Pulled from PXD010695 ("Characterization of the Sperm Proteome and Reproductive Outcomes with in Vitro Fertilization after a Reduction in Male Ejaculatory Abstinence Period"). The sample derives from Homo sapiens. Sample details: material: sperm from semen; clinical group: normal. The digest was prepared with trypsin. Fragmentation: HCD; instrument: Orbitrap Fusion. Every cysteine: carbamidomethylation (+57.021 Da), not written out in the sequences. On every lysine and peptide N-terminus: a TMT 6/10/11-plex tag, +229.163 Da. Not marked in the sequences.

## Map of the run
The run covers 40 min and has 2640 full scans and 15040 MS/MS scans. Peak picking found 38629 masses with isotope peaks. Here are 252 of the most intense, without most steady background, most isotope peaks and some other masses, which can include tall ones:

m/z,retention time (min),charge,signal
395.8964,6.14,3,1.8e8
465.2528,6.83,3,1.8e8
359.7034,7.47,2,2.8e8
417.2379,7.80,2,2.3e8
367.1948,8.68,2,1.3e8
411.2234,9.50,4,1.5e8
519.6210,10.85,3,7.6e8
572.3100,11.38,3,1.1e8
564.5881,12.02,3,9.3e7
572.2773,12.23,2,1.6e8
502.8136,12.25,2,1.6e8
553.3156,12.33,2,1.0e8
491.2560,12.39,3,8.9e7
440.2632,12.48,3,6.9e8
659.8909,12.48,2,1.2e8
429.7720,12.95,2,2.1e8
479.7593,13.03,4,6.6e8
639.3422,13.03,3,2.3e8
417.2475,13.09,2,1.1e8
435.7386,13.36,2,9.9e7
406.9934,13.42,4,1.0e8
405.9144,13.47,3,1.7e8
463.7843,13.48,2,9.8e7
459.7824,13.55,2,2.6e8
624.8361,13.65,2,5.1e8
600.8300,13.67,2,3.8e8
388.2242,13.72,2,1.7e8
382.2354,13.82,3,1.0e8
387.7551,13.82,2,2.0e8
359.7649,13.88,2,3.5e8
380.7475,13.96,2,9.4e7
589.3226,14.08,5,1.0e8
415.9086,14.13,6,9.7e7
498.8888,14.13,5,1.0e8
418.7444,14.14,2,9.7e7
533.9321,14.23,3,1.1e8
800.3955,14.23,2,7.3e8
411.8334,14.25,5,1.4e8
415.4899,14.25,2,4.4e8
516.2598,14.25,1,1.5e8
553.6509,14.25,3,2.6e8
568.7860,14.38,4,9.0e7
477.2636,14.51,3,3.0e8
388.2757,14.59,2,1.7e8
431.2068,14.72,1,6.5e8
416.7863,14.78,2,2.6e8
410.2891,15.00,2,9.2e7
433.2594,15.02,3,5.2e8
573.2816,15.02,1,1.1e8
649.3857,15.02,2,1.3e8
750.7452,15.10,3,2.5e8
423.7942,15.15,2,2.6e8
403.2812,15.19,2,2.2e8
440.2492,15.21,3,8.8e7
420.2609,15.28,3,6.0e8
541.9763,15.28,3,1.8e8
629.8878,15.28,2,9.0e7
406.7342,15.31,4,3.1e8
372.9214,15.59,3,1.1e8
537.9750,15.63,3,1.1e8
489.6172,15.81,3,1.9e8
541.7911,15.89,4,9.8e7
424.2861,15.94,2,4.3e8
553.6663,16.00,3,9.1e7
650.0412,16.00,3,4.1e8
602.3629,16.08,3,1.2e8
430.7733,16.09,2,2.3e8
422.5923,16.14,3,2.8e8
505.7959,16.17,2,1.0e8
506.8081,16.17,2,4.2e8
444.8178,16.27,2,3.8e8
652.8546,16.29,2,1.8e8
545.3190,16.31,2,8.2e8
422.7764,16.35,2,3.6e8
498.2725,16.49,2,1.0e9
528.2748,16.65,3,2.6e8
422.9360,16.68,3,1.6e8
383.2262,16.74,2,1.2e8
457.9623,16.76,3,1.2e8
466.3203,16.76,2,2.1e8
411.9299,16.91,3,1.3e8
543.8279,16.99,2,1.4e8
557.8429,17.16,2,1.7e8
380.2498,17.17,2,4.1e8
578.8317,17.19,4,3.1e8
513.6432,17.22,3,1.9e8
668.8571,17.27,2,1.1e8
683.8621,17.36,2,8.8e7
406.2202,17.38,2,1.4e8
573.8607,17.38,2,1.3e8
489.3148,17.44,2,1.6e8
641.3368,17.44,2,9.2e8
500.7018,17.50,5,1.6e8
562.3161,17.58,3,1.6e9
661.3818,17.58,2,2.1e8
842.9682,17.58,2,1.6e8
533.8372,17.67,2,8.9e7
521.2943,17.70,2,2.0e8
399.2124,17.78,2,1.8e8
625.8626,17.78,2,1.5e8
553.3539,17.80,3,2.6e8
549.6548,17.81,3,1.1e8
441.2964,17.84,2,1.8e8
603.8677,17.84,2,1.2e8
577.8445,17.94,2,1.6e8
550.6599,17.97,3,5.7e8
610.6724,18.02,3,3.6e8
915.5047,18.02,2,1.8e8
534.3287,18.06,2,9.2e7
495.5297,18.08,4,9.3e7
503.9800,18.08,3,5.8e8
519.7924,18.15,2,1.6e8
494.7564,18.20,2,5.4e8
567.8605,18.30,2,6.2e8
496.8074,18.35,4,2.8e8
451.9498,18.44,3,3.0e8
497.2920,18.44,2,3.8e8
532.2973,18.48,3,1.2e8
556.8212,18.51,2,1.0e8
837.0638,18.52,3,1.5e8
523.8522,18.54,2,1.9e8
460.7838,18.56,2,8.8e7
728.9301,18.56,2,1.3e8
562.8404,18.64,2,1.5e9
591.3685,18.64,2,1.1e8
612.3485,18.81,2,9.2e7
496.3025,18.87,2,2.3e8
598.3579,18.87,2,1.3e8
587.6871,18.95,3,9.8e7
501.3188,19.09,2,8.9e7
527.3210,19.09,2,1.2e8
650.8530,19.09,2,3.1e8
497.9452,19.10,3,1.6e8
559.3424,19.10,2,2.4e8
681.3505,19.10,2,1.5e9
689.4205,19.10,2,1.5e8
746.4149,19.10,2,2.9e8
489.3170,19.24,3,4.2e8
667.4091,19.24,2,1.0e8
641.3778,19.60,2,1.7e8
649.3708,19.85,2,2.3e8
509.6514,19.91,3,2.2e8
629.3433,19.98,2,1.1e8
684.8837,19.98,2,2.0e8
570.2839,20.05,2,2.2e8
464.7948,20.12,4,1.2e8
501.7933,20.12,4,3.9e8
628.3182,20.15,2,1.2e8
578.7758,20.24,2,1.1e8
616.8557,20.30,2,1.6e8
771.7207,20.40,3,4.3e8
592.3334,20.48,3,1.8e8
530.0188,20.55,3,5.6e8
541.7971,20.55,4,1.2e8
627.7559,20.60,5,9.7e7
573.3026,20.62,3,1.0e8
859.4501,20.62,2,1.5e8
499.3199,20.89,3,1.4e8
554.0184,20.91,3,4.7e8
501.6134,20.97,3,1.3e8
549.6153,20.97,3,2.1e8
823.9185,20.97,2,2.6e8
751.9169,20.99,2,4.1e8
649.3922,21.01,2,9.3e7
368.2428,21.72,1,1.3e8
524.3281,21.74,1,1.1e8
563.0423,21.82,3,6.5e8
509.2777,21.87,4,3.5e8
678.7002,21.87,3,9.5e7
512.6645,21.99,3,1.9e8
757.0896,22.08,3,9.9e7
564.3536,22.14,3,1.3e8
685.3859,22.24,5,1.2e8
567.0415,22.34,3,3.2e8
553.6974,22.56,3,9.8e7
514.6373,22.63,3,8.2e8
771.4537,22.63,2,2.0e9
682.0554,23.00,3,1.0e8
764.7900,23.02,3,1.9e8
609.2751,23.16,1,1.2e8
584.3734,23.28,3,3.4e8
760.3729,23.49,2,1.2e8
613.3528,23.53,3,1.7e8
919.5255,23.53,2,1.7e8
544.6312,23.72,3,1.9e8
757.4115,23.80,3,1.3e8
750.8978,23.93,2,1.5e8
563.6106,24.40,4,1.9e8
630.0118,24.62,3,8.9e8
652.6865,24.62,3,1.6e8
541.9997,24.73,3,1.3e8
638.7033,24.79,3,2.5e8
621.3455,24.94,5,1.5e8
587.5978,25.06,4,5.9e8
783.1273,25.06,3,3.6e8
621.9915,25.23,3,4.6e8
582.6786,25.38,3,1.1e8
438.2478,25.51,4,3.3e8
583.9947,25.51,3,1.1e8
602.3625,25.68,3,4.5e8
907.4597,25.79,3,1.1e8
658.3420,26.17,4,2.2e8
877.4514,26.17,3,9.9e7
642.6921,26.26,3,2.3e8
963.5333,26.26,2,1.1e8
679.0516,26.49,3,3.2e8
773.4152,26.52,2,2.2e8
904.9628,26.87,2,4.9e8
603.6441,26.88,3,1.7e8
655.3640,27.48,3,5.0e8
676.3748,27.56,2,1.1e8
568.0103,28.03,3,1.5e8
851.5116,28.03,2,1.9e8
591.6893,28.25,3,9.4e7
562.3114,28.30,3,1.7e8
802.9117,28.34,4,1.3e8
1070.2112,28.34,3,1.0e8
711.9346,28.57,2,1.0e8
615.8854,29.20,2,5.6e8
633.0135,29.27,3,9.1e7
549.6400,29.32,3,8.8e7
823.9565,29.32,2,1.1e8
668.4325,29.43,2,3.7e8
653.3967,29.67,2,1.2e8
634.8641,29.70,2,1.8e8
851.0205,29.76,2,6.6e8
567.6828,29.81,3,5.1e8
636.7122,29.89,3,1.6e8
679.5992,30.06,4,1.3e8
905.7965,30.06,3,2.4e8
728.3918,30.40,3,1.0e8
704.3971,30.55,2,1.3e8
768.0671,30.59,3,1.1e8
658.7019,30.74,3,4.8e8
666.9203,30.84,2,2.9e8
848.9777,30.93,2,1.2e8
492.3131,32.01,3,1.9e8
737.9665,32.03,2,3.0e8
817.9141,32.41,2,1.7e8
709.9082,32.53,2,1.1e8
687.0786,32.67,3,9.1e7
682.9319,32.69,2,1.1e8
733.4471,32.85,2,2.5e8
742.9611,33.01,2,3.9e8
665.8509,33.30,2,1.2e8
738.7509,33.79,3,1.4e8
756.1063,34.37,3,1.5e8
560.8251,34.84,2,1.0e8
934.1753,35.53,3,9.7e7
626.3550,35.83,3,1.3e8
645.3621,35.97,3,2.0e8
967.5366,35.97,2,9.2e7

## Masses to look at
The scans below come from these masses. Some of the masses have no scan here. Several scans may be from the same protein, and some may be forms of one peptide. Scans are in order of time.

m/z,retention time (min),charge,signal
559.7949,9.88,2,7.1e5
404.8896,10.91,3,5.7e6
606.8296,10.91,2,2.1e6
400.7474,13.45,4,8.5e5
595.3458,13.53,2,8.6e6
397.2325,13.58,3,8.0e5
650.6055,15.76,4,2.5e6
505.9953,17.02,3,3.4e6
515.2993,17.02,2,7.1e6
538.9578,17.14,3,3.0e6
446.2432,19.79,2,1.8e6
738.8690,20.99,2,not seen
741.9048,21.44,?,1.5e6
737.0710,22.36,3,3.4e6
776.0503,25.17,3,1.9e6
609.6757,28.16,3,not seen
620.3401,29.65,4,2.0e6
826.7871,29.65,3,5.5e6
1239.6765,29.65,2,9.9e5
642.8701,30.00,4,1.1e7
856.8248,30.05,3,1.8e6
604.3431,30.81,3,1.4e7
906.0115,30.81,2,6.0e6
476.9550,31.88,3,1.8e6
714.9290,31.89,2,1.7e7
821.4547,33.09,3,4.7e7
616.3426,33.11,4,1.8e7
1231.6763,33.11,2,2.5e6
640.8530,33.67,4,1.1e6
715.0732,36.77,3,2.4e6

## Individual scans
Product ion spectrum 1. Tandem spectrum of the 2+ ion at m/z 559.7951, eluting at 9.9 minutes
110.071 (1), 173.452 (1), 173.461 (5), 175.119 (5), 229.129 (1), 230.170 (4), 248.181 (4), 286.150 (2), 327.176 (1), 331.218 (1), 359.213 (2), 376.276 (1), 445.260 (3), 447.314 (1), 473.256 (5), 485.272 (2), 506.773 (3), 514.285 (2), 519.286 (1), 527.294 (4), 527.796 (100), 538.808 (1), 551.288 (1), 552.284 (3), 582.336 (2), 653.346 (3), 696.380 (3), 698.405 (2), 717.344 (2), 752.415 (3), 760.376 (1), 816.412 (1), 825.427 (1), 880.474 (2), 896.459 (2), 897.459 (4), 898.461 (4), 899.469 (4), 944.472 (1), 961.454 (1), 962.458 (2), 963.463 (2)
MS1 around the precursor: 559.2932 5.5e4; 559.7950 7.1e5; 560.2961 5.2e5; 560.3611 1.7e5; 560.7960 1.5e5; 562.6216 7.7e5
Assigned peaks: 175.119 = y(1), 230.170 = whole tag, 286.150 = y(2)-17, 331.218 = a(1), 359.213 = b(1), 445.260 = a(2), 473.256 = b(2), 527.796 = precursor-64^2+, 582.336 = y(5)-64, 653.346 = b(4)-64, 696.380 = y(6)-64, 717.344 = b(4), 752.415 = b(5)-64, 760.376 = y(6), 816.412 = b(5), 880.474 = b(6)-64, 944.472 = b(6)
ID: ENPM[+15.9949]VQR
Confidence: 90%
From: Sperm-associated antigen 17 (SPAG17, Q6Q759)

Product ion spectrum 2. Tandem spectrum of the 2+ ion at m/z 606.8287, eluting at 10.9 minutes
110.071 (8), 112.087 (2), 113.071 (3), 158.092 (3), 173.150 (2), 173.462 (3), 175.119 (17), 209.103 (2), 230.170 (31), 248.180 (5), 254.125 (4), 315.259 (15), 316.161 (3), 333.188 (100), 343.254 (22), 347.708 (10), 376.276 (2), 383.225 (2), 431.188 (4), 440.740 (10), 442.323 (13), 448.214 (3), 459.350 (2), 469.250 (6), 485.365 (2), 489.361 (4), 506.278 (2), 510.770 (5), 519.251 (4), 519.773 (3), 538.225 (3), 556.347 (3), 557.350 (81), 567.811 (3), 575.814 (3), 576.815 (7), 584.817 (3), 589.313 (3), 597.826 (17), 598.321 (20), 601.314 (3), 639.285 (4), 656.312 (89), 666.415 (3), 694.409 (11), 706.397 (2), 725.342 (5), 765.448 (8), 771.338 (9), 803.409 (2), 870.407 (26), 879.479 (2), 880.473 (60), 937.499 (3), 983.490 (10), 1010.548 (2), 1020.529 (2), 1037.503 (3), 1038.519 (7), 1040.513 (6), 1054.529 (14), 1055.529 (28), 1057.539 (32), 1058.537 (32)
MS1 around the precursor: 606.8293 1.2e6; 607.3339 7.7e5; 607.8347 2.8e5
Assigned peaks: 110.071 = Imm-H, 112.087 = Imm-R-17, 158.092 = y(1)-17, 175.119 = y(1), 209.103 = internal-HA, 230.170 = whole tag, 315.259 = a(1), 316.161 = y(3)-17, 333.188 = y(3), 343.254 = b(1), 347.708 = b(4)^2+, 383.225 = b(5)^2+, 431.188 = y(4)-17, 440.740 = b(6)^2+, 442.323 = b(2), 448.214 = y(4), 469.250 = b(7)^2+, 510.770 = b(8)-18^2+, 519.251 = y(5), 519.773 = b(8)^2+, 557.350 = b(3), 597.826 = precursor-18^2+, 598.321 = precursor-17^2+, 639.285 = y(6)-17, 656.312 = y(6), 666.415 = a(4), 694.409 = b(4), 765.448 = b(5), 771.338 = y(7), 870.407 = y(8), 880.473 = b(6), 937.499 = b(7), 1020.529 = b(8)-18
ID: IVDHADGTR
Confidence: 99%
From: Sperm-associated antigen 17 (SPAG17, Q6Q759)

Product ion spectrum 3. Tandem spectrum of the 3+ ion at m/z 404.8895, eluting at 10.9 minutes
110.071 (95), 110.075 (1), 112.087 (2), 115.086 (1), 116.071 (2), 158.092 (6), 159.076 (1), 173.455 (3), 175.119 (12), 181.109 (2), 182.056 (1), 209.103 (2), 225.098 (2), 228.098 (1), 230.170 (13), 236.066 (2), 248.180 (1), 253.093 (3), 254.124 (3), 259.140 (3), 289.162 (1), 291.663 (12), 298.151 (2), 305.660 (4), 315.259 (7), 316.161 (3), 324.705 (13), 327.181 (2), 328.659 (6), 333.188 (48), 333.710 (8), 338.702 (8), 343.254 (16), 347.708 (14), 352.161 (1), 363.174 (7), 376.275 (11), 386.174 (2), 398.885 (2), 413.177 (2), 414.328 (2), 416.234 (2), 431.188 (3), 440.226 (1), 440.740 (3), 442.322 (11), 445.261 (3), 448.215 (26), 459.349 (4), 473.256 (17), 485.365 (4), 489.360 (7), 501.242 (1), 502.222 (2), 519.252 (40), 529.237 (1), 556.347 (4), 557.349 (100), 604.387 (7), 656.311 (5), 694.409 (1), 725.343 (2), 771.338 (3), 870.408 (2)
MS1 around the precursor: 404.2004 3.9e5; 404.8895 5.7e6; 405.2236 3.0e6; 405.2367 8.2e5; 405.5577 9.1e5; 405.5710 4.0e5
Same neutral mass as scan 2, at another charge and at about the same time. Recurring here: scan 2's b(6)^2+, y(1), y(3), y(4), y(5), y(6), y(7) and y(8).
Assigned peaks: 110.071 = Imm-H, 112.087 = Imm-R-17, 158.092 = y(1)-17, 159.076 = internal-GT, 175.119 = y(1), 181.109 = internal-HA-28, 209.103 = internal-HA, 225.098 = internal-DH-28, 230.170 = whole tag, 253.093 = internal-DH, 259.140 = y(2)-17, 315.259 = a(1), 316.161 = y(3)-17, 328.659 = y(6)^2+, 333.188 = y(3), 338.702 = b(4)-18^2+, 343.254 = b(1), 347.708 = b(4)^2+, 352.161 = internal-VDH, 386.174 = y(7)^2+, 398.885 = precursor-18^3+, 414.328 = a(2), 431.188 = y(4)-17, 440.740 = b(6)^2+, 442.322 = b(2), 448.215 = y(4), 501.242 = y(5)-18, 502.222 = y(5)-17, 519.252 = y(5), 557.349 = b(3), 656.311 = y(6), 694.409 = b(4), 771.338 = y(7), 870.408 = y(8)
ID: IVDHADGTR
Confidence: 99%
From: Sperm-associated antigen 17 (SPAG17, Q6Q759)

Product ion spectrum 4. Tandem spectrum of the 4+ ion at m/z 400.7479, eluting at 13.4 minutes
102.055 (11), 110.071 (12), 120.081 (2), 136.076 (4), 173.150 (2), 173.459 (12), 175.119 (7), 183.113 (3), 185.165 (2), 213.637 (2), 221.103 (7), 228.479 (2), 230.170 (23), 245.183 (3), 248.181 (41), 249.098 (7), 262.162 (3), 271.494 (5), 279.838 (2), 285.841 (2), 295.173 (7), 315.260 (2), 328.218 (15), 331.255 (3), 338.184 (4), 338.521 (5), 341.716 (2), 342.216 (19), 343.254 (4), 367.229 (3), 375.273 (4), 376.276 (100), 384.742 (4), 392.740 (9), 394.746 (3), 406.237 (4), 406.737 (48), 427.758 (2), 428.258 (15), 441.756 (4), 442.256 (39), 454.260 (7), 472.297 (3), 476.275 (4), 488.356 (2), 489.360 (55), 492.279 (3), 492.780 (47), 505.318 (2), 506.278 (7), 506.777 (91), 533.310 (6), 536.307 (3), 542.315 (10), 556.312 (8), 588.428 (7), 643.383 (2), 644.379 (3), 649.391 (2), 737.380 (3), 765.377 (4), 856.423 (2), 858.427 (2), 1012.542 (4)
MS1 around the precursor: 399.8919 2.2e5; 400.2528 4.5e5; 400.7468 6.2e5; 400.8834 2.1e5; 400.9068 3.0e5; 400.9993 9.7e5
Assigned peaks: no assignments
ID: not identified

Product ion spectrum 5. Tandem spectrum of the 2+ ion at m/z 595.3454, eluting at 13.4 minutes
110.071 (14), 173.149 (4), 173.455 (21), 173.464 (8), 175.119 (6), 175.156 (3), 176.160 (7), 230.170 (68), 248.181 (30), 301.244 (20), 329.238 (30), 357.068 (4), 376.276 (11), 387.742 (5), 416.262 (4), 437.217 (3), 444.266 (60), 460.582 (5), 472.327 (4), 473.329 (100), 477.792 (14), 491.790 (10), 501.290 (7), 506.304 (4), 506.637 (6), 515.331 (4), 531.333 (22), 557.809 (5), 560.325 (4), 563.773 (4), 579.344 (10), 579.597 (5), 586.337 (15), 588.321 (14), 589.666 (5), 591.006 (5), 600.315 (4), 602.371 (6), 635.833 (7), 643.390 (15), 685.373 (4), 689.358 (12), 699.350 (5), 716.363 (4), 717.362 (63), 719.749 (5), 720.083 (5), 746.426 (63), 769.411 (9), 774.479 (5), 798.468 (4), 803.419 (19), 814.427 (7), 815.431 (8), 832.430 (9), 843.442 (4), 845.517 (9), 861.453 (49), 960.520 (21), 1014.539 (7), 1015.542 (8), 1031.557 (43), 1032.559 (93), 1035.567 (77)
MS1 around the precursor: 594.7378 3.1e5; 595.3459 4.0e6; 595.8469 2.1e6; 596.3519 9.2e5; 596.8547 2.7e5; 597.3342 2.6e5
Assigned peaks: 230.170 = whole tag, 301.244 = a(1), 329.238 = b(1), 376.276 = y(1), 444.266 = b(2), 473.329 = y(2), 501.290 = b(3), 560.325 = a(4), 586.337 = precursor-18^2+, 588.321 = b(4), 602.371 = y(3), 699.350 = b(5)-18, 717.362 = b(5), 746.426 = y(5), 843.442 = y(6)-18, 861.453 = y(6)
ID: VDGSEPK
Confidence: 99%
From: Lysine--tRNA ligase (KARS1, Q15046)

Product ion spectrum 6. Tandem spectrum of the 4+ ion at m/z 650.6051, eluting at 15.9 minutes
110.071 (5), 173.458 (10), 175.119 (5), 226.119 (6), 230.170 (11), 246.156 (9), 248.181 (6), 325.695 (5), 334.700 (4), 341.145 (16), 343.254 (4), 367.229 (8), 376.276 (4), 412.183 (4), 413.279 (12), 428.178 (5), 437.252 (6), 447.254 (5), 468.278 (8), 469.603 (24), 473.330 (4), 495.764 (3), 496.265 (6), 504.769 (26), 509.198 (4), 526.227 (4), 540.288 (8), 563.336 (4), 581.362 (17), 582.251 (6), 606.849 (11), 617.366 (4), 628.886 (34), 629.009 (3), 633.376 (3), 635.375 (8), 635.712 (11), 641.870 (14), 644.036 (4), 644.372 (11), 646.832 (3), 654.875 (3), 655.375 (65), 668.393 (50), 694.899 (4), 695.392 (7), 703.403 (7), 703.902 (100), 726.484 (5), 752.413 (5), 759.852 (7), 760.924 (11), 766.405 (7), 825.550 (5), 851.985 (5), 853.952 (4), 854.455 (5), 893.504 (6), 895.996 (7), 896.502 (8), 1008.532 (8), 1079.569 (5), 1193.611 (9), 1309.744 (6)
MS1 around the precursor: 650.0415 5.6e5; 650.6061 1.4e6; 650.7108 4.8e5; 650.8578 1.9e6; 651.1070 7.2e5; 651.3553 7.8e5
Assigned peaks: 110.071 = Imm-H, 226.119 = internal-PQ, 230.170 = whole tag, 325.695 = b(4)-18^2+, 334.700 = b(4)^2+, 341.145 = internal-PQN[+0.9840], 367.229 = b(1), 376.276 = y(1), 412.183 = internal-PQN[+0.9840]A, 413.279 = y(5)^2+, 428.178 = internal-SPQN[+0.9840], 437.252 = y(10)^3+, 447.254 = b(6)^2+, 468.278 = b(2), 469.603 = y(11)^3+, 473.330 = y(2), 495.764 = b(7)-18^2+, 504.769 = b(7)^2+, 526.227 = internal-PQN[+0.9840]AN, 540.288 = b(8)^2+, 563.336 = y(8)^2+, 581.362 = b(3), 582.251 = internal-PPSGQD, 606.849 = y(9)^2+, 655.375 = y(10)^2+, 668.393 = b(4), 694.899 = y(11)-18^2+, 695.392 = y(11)-17^2+, 703.902 = y(11)^2+, 726.484 = y(4), 752.413 = y(12)-17^2+, 760.924 = y(12)^2+, 825.550 = y(5), 853.952 = y(14)^2+, 854.455 = y(14)^2+ iso1, 893.504 = b(6), 1008.532 = b(7), 1079.569 = b(8), 1193.611 = b(9), 1309.744 = y(10)
ID: HTLSPQN[+0.9840]ANPPSGQDVPRPK
Confidence: 99%
From: Isoform 3 of Calcium-binding tyrosine phosphorylation-regulated protein (CABYR, O75952-3)

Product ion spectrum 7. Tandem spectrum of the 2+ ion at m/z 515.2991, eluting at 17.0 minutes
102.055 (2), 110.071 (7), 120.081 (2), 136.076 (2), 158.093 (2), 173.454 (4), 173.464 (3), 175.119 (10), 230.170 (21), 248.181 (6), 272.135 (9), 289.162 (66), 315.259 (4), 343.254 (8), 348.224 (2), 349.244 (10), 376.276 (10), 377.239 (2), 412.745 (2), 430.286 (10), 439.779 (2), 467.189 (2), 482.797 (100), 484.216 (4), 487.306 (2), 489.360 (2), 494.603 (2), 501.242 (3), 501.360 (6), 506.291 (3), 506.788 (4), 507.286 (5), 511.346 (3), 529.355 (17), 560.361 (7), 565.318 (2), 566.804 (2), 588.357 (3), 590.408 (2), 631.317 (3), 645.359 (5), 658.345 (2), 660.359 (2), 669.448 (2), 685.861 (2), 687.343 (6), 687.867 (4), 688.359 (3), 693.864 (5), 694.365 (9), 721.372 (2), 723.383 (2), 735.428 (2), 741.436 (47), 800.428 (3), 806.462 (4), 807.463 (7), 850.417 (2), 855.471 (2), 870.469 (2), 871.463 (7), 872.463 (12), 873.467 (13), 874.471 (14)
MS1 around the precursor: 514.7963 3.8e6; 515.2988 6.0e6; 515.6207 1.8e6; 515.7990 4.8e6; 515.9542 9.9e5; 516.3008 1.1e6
Assigned peaks: 158.093 = y(1)-17, 175.119 = y(1), 230.170 = whole tag, 272.135 = y(2)-17, 289.162 = y(2), 315.259 = a(1), 343.254 = b(1), 430.286 = b(2), 484.216 = y(4)-17, 501.242 = y(4), 501.360 = a(3), 506.291 = precursor-18^2+, 506.788 = precursor-17^2+, 507.286 = precursor-17^2+ iso1, 511.346 = b(3)-18, 529.355 = b(3), 687.343 = y(6), 741.436 = b(5), 855.471 = b(6)
ID: LSVPDNR
Confidence: 95%
From: Sperm-associated antigen 17 (SPAG17, Q6Q759)

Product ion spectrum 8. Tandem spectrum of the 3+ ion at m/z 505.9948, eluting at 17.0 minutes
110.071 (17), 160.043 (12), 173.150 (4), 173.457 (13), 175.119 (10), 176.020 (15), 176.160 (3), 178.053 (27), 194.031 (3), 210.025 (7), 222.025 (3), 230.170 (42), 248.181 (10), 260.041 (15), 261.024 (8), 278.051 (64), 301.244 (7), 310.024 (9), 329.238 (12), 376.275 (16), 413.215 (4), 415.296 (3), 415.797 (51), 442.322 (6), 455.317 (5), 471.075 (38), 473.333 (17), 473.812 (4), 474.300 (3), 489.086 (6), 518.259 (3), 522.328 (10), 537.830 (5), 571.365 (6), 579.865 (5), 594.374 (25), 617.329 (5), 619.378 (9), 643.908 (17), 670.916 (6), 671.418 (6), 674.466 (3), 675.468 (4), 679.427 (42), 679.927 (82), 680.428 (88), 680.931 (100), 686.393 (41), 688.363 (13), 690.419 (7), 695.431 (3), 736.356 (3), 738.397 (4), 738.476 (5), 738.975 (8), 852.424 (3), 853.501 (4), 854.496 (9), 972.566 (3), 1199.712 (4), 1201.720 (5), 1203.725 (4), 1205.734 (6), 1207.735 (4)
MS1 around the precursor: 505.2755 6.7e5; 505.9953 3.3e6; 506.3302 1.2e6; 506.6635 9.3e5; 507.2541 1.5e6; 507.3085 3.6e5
Assigned peaks: 230.170 = whole tag, 301.244 = a(1), 329.238 = b(1), 376.275 = y(1), 415.797 = y(3)^2+, 442.322 = b(2), 455.317 = y(2)-18, 473.333 = y(2), 522.328 = b(5)^2+, 537.830 = y(5)^2+, 571.365 = b(3), 594.374 = y(6)^2+, 686.393 = b(4)
ID: VIEDKPK
Confidence: 99%
From: Sperm-associated antigen 17 (SPAG17, Q6Q759)

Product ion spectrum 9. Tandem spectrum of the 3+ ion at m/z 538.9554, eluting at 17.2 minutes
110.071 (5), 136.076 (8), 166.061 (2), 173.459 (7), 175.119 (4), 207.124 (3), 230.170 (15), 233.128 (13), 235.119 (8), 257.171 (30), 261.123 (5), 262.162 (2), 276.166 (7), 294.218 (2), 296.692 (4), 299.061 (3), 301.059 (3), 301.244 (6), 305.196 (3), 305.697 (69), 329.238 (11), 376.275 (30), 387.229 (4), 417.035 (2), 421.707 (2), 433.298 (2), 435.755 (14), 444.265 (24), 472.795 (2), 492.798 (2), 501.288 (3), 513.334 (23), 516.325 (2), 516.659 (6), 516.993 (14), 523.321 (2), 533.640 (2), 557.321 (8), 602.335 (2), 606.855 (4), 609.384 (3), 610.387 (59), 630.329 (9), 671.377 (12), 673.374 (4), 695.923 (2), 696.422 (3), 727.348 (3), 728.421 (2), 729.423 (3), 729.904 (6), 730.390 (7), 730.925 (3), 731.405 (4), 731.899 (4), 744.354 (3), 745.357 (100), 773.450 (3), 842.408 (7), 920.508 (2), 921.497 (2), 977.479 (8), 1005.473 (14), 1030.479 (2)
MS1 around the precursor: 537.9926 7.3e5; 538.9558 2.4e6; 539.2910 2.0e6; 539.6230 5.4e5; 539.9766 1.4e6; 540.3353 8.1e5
Assigned peaks: 110.071 = Imm-H, 136.076 = Imm-Y, 207.124 = internal-PH-28, 230.170 = whole tag, 233.128 = internal-PY-28, 235.119 = internal-PH, 257.171 = y(2)^2+, 261.123 = internal-PY, 301.244 = a(1), 305.697 = y(3)^2+, 329.238 = b(1), 376.275 = y(1), 387.229 = y(4)^2+, 435.755 = y(5)^2+, 444.265 = b(2), 501.288 = b(3), 513.334 = y(2), 602.335 = a(4), 610.387 = y(3), 630.329 = b(4), 727.348 = b(5)-18, 745.357 = b(5), 773.450 = y(4), 842.408 = b(6), 977.479 = a(7), 1005.473 = b(7)
ID: VN[+0.9840]GEDPYPHK
Confidence: 99%
From: Lysine--tRNA ligase (KARS1, Q15046)

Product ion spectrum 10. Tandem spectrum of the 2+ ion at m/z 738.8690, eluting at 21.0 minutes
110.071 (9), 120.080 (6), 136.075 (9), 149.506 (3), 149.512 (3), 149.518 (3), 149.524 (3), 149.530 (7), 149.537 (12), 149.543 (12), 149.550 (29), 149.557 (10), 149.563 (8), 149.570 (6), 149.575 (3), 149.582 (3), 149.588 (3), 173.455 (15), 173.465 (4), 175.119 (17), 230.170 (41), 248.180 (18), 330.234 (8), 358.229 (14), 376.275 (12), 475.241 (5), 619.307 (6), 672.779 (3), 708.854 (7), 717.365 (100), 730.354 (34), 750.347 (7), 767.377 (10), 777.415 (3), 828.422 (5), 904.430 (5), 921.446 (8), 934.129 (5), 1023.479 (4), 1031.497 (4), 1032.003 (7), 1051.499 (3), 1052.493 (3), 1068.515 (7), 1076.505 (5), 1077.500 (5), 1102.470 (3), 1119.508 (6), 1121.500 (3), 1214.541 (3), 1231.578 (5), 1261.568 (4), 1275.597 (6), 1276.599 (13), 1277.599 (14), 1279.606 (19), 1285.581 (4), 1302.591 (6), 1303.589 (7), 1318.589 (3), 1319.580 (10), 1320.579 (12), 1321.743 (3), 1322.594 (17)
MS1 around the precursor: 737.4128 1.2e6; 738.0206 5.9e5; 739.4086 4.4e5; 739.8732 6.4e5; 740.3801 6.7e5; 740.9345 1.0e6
Assigned peaks: no assignments
ID: not identified

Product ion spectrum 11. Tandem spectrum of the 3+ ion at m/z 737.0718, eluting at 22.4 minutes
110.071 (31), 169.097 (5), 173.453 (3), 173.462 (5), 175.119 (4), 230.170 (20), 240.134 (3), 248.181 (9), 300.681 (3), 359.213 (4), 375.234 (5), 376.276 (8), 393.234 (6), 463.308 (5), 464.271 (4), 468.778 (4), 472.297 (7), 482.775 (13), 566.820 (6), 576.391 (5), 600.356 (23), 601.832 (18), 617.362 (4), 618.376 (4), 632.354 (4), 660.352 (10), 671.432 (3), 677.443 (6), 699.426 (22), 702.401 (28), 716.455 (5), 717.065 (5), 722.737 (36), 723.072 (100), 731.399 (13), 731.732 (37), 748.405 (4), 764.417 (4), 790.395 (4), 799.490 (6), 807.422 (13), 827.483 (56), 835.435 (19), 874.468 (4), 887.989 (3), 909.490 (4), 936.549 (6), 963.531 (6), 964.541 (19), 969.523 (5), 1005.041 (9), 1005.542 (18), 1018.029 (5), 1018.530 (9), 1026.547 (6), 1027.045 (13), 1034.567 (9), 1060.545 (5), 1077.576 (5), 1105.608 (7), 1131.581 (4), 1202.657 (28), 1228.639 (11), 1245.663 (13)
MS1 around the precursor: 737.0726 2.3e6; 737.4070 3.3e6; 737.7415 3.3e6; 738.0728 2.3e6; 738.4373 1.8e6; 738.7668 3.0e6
Assigned peaks: 110.071 = Imm-H, 230.170 = whole tag, 376.276 = y(1), 482.775 = y(6)^2+, 600.356 = b(3), 671.432 = a(4), 699.426 = b(4), 827.483 = y(5), 964.541 = y(6)
ID: IQEVTEESPHQPEPK as its M+3 isotope
Confidence: 20%
Lower-ranked matches: ELTMGKGQASAM[+15.9949]ELLR 15%
From: Sperm-associated antigen 17 (SPAG17, Q6Q759), if the peptide is right

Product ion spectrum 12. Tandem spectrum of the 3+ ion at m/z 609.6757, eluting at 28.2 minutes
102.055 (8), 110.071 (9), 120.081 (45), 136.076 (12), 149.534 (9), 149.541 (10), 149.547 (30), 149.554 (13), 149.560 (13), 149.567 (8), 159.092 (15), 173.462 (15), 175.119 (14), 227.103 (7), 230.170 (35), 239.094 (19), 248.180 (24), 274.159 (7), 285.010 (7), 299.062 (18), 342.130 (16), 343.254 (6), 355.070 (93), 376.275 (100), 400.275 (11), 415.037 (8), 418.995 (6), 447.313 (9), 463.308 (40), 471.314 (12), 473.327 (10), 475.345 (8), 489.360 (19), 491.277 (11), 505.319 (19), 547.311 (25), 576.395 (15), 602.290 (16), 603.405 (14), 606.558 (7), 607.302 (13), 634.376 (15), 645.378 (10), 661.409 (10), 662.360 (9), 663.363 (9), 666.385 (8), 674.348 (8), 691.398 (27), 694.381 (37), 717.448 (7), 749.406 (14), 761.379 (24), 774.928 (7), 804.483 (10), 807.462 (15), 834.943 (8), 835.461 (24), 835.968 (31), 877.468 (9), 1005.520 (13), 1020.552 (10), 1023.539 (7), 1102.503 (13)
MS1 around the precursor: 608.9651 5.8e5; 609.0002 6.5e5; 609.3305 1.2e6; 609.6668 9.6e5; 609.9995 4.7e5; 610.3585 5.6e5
Assigned peaks: 120.081 = Imm-F, 230.170 = whole tag, 376.275 = y(1), 400.275 = b(2), 489.360 = y(2), 547.311 = b(3), 603.405 = y(3), 666.385 = a(4), 694.381 = b(4), 717.448 = y(4), 804.483 = y(5), 807.462 = b(5), 1005.520 = b(7)-18, 1020.552 = y(7), 1023.539 = b(7)
ID: VAM[+15.9949]FLTDSNNIK
Confidence: 99%
From: Lysine--tRNA ligase (KARS1, Q15046)

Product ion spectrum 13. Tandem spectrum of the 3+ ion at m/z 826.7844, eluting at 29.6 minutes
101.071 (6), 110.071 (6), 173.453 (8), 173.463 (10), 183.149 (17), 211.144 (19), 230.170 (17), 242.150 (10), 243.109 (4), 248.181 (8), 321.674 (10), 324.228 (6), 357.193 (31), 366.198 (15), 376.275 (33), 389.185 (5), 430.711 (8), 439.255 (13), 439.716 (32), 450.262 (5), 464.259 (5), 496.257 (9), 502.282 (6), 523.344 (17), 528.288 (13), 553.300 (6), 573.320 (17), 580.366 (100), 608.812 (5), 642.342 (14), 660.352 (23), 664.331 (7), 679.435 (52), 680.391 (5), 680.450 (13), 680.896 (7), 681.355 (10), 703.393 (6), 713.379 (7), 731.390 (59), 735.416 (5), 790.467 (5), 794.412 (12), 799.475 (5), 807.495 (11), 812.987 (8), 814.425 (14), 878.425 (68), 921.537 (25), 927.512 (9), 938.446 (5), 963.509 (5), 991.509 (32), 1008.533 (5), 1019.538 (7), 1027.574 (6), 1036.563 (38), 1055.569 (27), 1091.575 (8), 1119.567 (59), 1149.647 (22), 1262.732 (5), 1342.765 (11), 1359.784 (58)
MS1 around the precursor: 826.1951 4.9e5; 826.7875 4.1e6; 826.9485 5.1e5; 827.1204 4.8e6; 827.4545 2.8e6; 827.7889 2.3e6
Assigned peaks: 101.071 = Imm-Q, 183.149 = internal-PL-28, 211.144 = internal-PL, 230.170 = whole tag, 242.150 = internal-LQ, 243.109 = internal-NQ, 324.228 = internal-PLL, 376.275 = y(1), 389.185 = internal-M[+15.9949]LQ, 439.255 = internal-PLLD, 502.282 = b(4), 523.344 = y(2), 553.300 = internal-PLLDN, 573.320 = b(5), 580.366 = y(3), 642.342 = b(6)-18, 660.352 = b(6), 679.435 = y(4), 680.391 = y(10)^2+, 680.896 = y(10)^2+ iso1, 681.355 = internal-PLLDNQ, 703.393 = a(7), 713.379 = b(7)-18, 731.390 = b(7), 735.416 = y(11)-18^2+, 790.467 = y(5)-17, 807.495 = y(5), 814.425 = b(8)-64, 878.425 = b(8), 921.537 = y(6), 927.512 = b(9)-64, 963.509 = a(9), 991.509 = b(9), 1019.538 = y(7)-17, 1036.563 = y(7), 1055.569 = b(10)-64, 1091.575 = a(10), 1119.567 = b(10), 1149.647 = y(8), 1262.732 = y(9), 1342.765 = y(10)-17, 1359.784 = y(10)
ID: AGGSASAM[+15.9949]LQPLLDNQVGFK
Confidence: 99%
From: Proteasome subunit beta type-1 (PSMB1, P20618)

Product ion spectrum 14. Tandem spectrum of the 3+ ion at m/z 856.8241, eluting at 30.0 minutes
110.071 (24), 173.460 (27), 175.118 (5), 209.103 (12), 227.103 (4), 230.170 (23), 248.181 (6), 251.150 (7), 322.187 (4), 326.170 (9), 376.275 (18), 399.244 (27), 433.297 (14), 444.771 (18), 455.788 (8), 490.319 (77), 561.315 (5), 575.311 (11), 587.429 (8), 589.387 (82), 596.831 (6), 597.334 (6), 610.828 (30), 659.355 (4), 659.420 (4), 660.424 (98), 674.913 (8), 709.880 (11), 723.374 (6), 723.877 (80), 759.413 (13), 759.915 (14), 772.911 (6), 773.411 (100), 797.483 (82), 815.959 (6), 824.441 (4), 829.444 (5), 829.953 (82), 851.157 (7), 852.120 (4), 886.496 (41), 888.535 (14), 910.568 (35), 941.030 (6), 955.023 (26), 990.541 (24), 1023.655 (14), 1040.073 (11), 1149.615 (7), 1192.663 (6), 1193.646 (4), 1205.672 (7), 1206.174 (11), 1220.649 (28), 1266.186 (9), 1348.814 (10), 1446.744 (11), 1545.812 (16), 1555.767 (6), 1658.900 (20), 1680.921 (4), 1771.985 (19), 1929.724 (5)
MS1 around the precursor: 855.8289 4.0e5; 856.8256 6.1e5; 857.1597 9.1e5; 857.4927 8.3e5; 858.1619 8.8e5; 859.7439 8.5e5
Assigned peaks: 110.071 = Imm-H, 209.103 = internal-HA, 227.103 = internal-PE, 230.170 = whole tag, 251.150 = internal-LH, 322.187 = internal-LHA, 326.170 = internal-PEV, 376.275 = y(1), 399.244 = y(6)^2+, 433.297 = y(2), 444.771 = b(3)^2+, 455.788 = y(7)^2+, 490.319 = y(3), 575.311 = b(5)^2+, 587.429 = b(1), 589.387 = y(4), 610.828 = b(6)^2+, 659.355 = b(7)^2+, 660.424 = y(5), 674.913 = y(11)^2+, 723.877 = b(8)^2+, 773.411 = b(9)^2+, 797.483 = y(6), 829.953 = b(10)^2+, 851.157 = precursor-17^3+, 886.496 = b(11)^2+, 888.535 = b(3), 910.568 = y(7), 955.023 = b(12)^2+, 990.541 = b(13)^2+, 1023.655 = y(8), 1040.073 = b(14)^2+, 1149.615 = b(5), 1192.663 = a(6), 1220.649 = b(6), 1348.814 = y(11), 1446.744 = b(8), 1545.812 = b(9), 1658.900 = b(10), 1680.921 = y(14), 1771.985 = b(11)
ID: KWDTCAPEVILHAVGGK
Confidence: 99%
From: 3'(2'),5'-bisphosphate nucleotidase 1 (BPNT1, O95861)

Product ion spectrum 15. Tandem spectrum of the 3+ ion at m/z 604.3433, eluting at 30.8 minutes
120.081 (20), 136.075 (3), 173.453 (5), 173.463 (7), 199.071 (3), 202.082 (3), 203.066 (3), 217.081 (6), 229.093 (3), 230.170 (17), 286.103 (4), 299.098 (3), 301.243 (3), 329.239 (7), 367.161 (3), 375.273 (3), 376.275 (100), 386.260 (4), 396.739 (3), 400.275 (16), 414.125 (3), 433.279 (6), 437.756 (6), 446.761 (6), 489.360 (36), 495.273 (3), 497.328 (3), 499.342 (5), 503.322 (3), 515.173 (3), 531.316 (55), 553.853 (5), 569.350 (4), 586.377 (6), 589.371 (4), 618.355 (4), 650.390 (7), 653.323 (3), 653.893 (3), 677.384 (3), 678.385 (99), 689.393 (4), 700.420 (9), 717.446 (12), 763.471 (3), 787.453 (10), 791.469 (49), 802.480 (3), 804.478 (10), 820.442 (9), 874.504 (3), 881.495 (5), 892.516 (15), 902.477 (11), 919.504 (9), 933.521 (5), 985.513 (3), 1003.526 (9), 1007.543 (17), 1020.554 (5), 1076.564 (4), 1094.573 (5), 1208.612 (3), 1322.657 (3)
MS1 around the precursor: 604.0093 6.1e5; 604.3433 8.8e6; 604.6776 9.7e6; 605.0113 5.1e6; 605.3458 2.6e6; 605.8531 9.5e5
Relative to scan 12, this peptide measures about 16.00 Da lighter. Recurring here: scan 12's b(2), y(1), y(2), y(4), y(5) and y(7). Moved by the same mass: scan 12's b(3) to 531.316, b(4) to 678.385, b(5) to 791.469, b(7) to 1007.543.
Assigned peaks: 120.081 = Imm-F, 199.071 = internal-TD-18, 202.082 = internal-SN, 203.066 = internal-DS, 217.081 = internal-TD, 229.093 = internal-NN, 230.170 = whole tag, 301.243 = a(1), 329.239 = b(1), 376.275 = y(1), 400.275 = b(2), 489.360 = y(2), 503.322 = a(3), 531.316 = b(3), 586.377 = y(3)-17, 650.390 = a(4), 678.385 = b(4), 700.420 = y(4)-17, 717.446 = y(4), 763.471 = a(5), 787.453 = y(5)-17, 791.469 = b(5), 804.478 = y(5), 874.504 = b(6)-18, 892.516 = b(6), 902.477 = y(6)-17, 919.504 = y(6), 1003.526 = y(7)-17, 1007.543 = b(7), 1020.554 = y(7), 1076.564 = b(8)-18, 1094.573 = b(8), 1208.612 = b(9), 1322.657 = b(10)
ID: VAMFLTDSNNIK
Confidence: 99%
From: Lysine--tRNA ligase (KARS1, Q15046)

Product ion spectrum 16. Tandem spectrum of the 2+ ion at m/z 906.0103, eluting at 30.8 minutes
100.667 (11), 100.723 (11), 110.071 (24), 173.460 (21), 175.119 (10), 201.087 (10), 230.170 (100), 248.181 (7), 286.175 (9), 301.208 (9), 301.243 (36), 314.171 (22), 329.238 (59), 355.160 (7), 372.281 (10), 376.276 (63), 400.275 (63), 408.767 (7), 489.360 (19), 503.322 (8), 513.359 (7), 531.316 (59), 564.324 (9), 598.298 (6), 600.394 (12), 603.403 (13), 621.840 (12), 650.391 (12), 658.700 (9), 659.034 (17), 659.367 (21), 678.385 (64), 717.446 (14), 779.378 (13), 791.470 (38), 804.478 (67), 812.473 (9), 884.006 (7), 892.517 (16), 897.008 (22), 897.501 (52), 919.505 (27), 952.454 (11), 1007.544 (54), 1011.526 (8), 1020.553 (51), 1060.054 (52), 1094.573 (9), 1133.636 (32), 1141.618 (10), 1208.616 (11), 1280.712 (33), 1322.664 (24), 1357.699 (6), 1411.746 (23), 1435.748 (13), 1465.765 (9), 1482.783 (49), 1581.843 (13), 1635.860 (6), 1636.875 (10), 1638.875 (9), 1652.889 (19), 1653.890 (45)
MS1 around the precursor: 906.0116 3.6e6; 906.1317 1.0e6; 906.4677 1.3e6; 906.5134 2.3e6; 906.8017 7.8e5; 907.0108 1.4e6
The same neutral mass as scan 15, in a different charge state and at about the same time. Shared peaks include scan 15's b(9), b(10), y(1), y(2), y(4), y(5), y(6) and y(7).
Assigned peaks: 230.170 = whole tag, 301.243 = a(1), 329.238 = b(1), 372.281 = a(2), 376.276 = y(1), 400.275 = b(2), 489.360 = y(2), 503.322 = a(3), 531.316 = b(3), 603.403 = y(3), 650.391 = a(4), 678.385 = b(4), 717.446 = y(4), 791.470 = b(5), 804.478 = y(5), 892.517 = b(6), 897.008 = precursor-18^2+, 897.501 = precursor-17^2+, 919.505 = y(6), 1007.544 = b(7), 1020.553 = y(7), 1094.573 = b(8), 1133.636 = y(8), 1208.616 = b(9), 1280.712 = y(9), 1322.664 = b(10), 1411.746 = y(10), 1435.748 = b(11), 1465.765 = y(11)-17, 1482.783 = y(11)
ID: VAMFLTDSNNIK
Confidence: 99%
From: Lysine--tRNA ligase (KARS1, Q15046)

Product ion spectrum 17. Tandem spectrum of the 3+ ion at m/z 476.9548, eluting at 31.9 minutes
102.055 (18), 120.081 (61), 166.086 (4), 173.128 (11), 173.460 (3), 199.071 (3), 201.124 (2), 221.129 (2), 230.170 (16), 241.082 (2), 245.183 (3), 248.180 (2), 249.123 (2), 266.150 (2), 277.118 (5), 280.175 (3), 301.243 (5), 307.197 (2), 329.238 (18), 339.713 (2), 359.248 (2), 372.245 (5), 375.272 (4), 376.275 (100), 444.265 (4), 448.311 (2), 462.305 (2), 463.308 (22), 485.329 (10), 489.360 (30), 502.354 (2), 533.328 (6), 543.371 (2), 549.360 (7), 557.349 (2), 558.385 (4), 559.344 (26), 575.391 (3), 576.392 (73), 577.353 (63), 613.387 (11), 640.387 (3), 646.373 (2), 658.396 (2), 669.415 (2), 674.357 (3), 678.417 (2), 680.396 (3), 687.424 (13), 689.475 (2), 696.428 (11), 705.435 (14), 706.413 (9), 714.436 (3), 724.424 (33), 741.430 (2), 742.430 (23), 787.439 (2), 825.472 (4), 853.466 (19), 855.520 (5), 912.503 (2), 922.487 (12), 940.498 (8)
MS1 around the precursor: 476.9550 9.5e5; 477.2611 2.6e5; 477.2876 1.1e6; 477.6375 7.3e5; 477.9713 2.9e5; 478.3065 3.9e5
Assigned peaks: 102.055 = Imm-E, 120.081 = Imm-F, 173.128 = internal-SL-28, 201.124 = internal-SL, 221.129 = internal-FT-28, 230.170 = whole tag, 245.183 = y(2)^2+, 249.123 = internal-FT, 277.118 = internal-FE, 301.243 = a(1), 329.238 = b(1), 359.248 = y(1)-17, 376.275 = y(1), 448.311 = a(2), 489.360 = y(2), 549.360 = a(3), 558.385 = y(3)-18, 559.344 = b(3)-18, 576.392 = y(3), 577.353 = b(3), 687.424 = y(4)-18, 696.428 = a(4), 705.435 = y(4), 706.413 = b(4)-18, 724.424 = b(4), 825.472 = a(5), 853.466 = b(5), 912.503 = a(6), 922.487 = b(6)-18, 940.498 = b(6)
ID: VFTFESLK
Confidence: 99%
From: Sperm-associated antigen 17 (SPAG17, Q6Q759)
Probable second peptide in the scan: AALQELLSK/3 at m/z 477.64, with 372.245 = b(2), 463.308 = y(2), 485.329 = b(3), 613.387 = b(4), 689.475 = y(4), 742.430 = b(5)

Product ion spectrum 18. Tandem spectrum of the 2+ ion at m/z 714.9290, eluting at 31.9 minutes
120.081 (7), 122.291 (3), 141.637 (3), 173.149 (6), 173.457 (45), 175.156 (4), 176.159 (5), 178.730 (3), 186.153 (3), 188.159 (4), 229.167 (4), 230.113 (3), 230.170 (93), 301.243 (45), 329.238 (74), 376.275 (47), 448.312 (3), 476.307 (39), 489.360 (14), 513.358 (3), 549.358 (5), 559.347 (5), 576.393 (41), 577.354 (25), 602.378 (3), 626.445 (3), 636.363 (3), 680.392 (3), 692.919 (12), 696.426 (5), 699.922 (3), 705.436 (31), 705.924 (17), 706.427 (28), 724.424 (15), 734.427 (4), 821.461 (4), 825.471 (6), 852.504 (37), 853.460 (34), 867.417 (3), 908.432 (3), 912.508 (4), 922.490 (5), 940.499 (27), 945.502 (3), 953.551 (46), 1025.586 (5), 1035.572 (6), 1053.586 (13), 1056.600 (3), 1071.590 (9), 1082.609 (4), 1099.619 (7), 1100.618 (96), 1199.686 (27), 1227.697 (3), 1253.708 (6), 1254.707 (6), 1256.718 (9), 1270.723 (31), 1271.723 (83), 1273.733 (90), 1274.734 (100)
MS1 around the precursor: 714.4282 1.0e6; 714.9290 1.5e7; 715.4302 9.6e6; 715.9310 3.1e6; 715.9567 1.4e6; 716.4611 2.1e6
The same neutral mass as scan 17, at another charge and at about the same time. Shared peaks include that scan's b(3), b(4), b(5), b(6), y(1), y(2), y(3) and y(4).
Assigned peaks: 120.081 = Imm-F, 230.170 = whole tag, 301.243 = a(1), 329.238 = b(1), 376.275 = y(1), 448.312 = a(2), 476.307 = b(2), 489.360 = y(2), 549.358 = a(3), 559.347 = b(3)-18, 576.393 = y(3), 577.354 = b(3), 696.426 = a(4), 705.436 = y(4), 705.924 = precursor-18^2+, 706.427 = precursor-18^2+ iso1, 724.424 = b(4), 825.471 = a(5), 852.504 = y(5), 853.460 = b(5), 912.508 = a(6), 922.490 = b(6)-18, 940.499 = b(6), 953.551 = y(6), 1025.586 = a(7), 1035.572 = b(7)-18, 1053.586 = b(7), 1082.609 = y(7)-18, 1100.618 = y(7)
ID: VFTFESLK
Confidence: 99%
From: Sperm-associated antigen 17 (SPAG17, Q6Q759)

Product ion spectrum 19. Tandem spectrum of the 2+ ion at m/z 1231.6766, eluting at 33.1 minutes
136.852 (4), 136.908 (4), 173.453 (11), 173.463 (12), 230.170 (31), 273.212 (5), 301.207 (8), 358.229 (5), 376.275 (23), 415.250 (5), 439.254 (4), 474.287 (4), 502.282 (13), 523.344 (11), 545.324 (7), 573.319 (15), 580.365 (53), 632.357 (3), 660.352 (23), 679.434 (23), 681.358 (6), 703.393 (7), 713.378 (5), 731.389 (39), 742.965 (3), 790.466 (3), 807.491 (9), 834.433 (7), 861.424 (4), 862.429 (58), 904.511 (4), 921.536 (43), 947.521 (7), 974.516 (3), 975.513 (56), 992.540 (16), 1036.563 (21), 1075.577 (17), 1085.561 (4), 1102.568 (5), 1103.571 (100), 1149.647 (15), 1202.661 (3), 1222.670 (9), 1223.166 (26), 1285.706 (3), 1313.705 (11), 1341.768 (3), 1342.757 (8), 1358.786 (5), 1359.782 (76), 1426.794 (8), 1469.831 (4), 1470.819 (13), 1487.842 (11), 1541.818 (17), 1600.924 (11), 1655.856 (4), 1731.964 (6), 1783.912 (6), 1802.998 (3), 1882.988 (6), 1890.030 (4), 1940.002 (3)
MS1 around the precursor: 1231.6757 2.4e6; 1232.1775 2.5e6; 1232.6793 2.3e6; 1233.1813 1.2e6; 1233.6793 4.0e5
Against scan 13, this peptide measures about 15.99 Da lighter. Shared peaks include that scan's y(2), y(3), y(4), y(5), y(6), y(7), y(8) and y(10). Moved by the same mass: that scan's b(8) to 862.429, b(9) to 975.513, b(10) to 1103.571.
Assigned peaks: 230.170 = whole tag, 273.212 = a(1), 301.207 = b(1), 358.229 = b(2), 376.275 = y(1), 415.250 = b(3), 439.254 = internal-PLLD, 474.287 = a(4), 502.282 = b(4), 523.344 = y(2), 545.324 = a(5), 573.319 = b(5), 580.365 = y(3), 632.357 = a(6), 660.352 = b(6), 679.434 = y(4), 681.358 = internal-PLLDNQ, 703.393 = a(7), 713.378 = b(7)-18, 731.389 = b(7), 790.466 = y(5)-17, 807.491 = y(5), 834.433 = a(8), 862.429 = b(8), 904.511 = y(6)-17, 921.536 = y(6), 947.521 = a(9), 975.513 = b(9), 1036.563 = y(7), 1075.577 = a(10), 1085.561 = b(10)-18, 1103.571 = b(10), 1149.647 = y(8), 1222.670 = precursor-18^2+, 1223.166 = precursor-17^2+, 1285.706 = a(12), 1313.705 = b(12), 1341.768 = y(10)-18, 1342.757 = y(10)-17, 1359.782 = y(10), 1426.794 = b(13), 1469.831 = y(11)-18, 1470.819 = y(11)-17, 1487.842 = y(11), 1541.818 = b(14), 1600.924 = y(12), 1655.856 = b(15), 1731.964 = y(13), 1783.912 = b(16), 1802.998 = y(14), 1882.988 = b(17), 1890.030 = y(15), 1940.002 = b(18)
ID: AGGSASAMLQPLLDNQVGFK
Confidence: 99%
From: Proteasome subunit beta type-1 (PSMB1, P20618)

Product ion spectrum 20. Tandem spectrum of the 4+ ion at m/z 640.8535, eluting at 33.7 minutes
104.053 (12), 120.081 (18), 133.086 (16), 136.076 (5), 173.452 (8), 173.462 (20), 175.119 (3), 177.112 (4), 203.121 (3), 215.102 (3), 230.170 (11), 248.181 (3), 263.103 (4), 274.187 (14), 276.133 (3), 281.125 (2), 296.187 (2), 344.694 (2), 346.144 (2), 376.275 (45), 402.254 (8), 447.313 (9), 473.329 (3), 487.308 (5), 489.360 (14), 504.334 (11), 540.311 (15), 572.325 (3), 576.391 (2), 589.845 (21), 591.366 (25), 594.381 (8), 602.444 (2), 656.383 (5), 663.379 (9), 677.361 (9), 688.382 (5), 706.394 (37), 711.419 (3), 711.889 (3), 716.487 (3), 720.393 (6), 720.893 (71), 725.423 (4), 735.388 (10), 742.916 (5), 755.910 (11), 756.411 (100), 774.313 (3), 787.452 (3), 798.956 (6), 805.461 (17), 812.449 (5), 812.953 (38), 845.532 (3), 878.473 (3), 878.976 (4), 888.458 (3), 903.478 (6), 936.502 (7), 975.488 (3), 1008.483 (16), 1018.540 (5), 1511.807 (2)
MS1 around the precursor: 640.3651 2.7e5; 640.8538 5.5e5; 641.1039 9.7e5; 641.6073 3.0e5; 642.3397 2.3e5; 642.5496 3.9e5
Assigned peaks: 104.053 = Imm-M, 120.081 = Imm-F, 215.102 = internal-VD, 230.170 = whole tag, 263.103 = internal-DF, 296.187 = y(3)^2+, 344.694 = y(4)-18^2+, 346.144 = internal-MVD, 376.275 = y(1), 402.254 = b(3)^2+, 487.308 = y(2)-17, 504.334 = y(2), 540.311 = b(5)^2+, 589.845 = b(6)^2+, 591.366 = y(3), 663.379 = b(7)^2+, 688.382 = y(4)-18, 706.394 = y(4), 711.889 = b(8)-18^2+, 720.893 = b(8)^2+, 756.411 = b(9)^2+, 787.452 = y(5)-18, 805.461 = y(5), 812.953 = b(10)^2+, 878.473 = b(11)^2+, 878.976 = b(11)^2+ iso1, 936.502 = y(6), 1511.807 = b(9)
ID: KTDFEVFDALMVDSQK
Confidence: 99%
From: 5'-AMP-activated protein kinase subunit beta-1 (PRKAB1, Q9Y478)

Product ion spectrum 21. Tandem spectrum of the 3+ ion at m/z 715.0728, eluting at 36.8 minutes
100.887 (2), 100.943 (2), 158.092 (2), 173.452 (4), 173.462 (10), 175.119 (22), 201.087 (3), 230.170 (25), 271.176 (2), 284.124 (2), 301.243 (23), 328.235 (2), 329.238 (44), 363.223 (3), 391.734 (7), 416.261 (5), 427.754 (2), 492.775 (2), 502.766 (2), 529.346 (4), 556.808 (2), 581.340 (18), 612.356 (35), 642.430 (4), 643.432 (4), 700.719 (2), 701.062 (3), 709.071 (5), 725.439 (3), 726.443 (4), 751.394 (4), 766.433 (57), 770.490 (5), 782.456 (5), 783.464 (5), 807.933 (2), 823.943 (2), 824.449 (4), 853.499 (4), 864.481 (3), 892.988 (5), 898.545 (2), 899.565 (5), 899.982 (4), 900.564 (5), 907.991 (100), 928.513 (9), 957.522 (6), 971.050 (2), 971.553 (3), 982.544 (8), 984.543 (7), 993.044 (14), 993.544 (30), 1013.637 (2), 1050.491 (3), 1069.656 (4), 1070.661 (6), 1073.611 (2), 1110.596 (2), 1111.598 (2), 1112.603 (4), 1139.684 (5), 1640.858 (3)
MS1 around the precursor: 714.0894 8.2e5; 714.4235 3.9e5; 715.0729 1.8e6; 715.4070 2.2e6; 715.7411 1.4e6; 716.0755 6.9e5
Assigned peaks: no assignments
ID: no confident match

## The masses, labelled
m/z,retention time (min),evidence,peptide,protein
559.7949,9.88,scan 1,ENPM[+15.9949]VQR,SPAG17
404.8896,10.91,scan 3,IVDHADGTR,SPAG17
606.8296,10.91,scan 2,IVDHADGTR,SPAG17
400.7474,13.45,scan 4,unlabelled,-
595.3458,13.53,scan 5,VDGSEPK,KARS1
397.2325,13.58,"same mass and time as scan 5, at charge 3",VDGSEPK,KARS1
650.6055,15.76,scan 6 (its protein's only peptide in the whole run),HTLSPQN[+0.9840]ANPPSGQDVPRPK,CABYR (rests on one peptide)
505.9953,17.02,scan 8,VIEDKPK,SPAG17
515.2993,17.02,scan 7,LSVPDNR,SPAG17
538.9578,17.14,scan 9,VN[+0.9840]GEDPYPHK,KARS1
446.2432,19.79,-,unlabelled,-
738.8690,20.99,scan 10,unlabelled,-
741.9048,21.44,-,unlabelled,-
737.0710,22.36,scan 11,IQEVTEESPHQPEPK as its M+3 isotope (only a guess),"SPAG17, if the peptide is right"
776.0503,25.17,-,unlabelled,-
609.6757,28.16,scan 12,VAM[+15.9949]FLTDSNNIK,KARS1
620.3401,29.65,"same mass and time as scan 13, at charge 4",AGGSASAM[+15.9949]LQPLLDNQVGFK,PSMB1
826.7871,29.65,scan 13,AGGSASAM[+15.9949]LQPLLDNQVGFK,PSMB1
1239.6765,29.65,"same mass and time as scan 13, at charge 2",AGGSASAM[+15.9949]LQPLLDNQVGFK,PSMB1
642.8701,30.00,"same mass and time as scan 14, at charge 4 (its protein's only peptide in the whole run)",KWDTCAPEVILHAVGGK,BPNT1 (rests on one peptide)
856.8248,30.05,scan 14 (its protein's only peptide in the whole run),KWDTCAPEVILHAVGGK,BPNT1 (rests on one peptide)
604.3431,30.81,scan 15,VAMFLTDSNNIK,KARS1
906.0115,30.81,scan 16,VAMFLTDSNNIK,KARS1
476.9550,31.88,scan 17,VFTFESLK,SPAG17
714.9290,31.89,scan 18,VFTFESLK,SPAG17
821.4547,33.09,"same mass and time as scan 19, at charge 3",AGGSASAMLQPLLDNQVGFK,PSMB1
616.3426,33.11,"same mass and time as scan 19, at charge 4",AGGSASAMLQPLLDNQVGFK,PSMB1
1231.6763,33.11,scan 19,AGGSASAMLQPLLDNQVGFK,PSMB1
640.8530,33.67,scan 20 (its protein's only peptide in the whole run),KTDFEVFDALMVDSQK,PRKAB1 (rests on one peptide)
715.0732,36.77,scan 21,unlabelled,-

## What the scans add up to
- Scans 1, 2, 3, 7, 8, 17 and 18: 5 peptides of Sperm-associated antigen 17 (SPAG17, Q6Q759). These scans cover residues 150-156, 601-608, 712-718, 1449-1457 and 2197-2203 of its 2223 residues. Scan 11 may belong here too.
- Scans 5, 9, 12, 15 and 16: 3 peptides of Lysine--tRNA ligase (KARS1, Q15046). These scans cover residues 11-17, 89-98 and 554-565 of its 597 residues.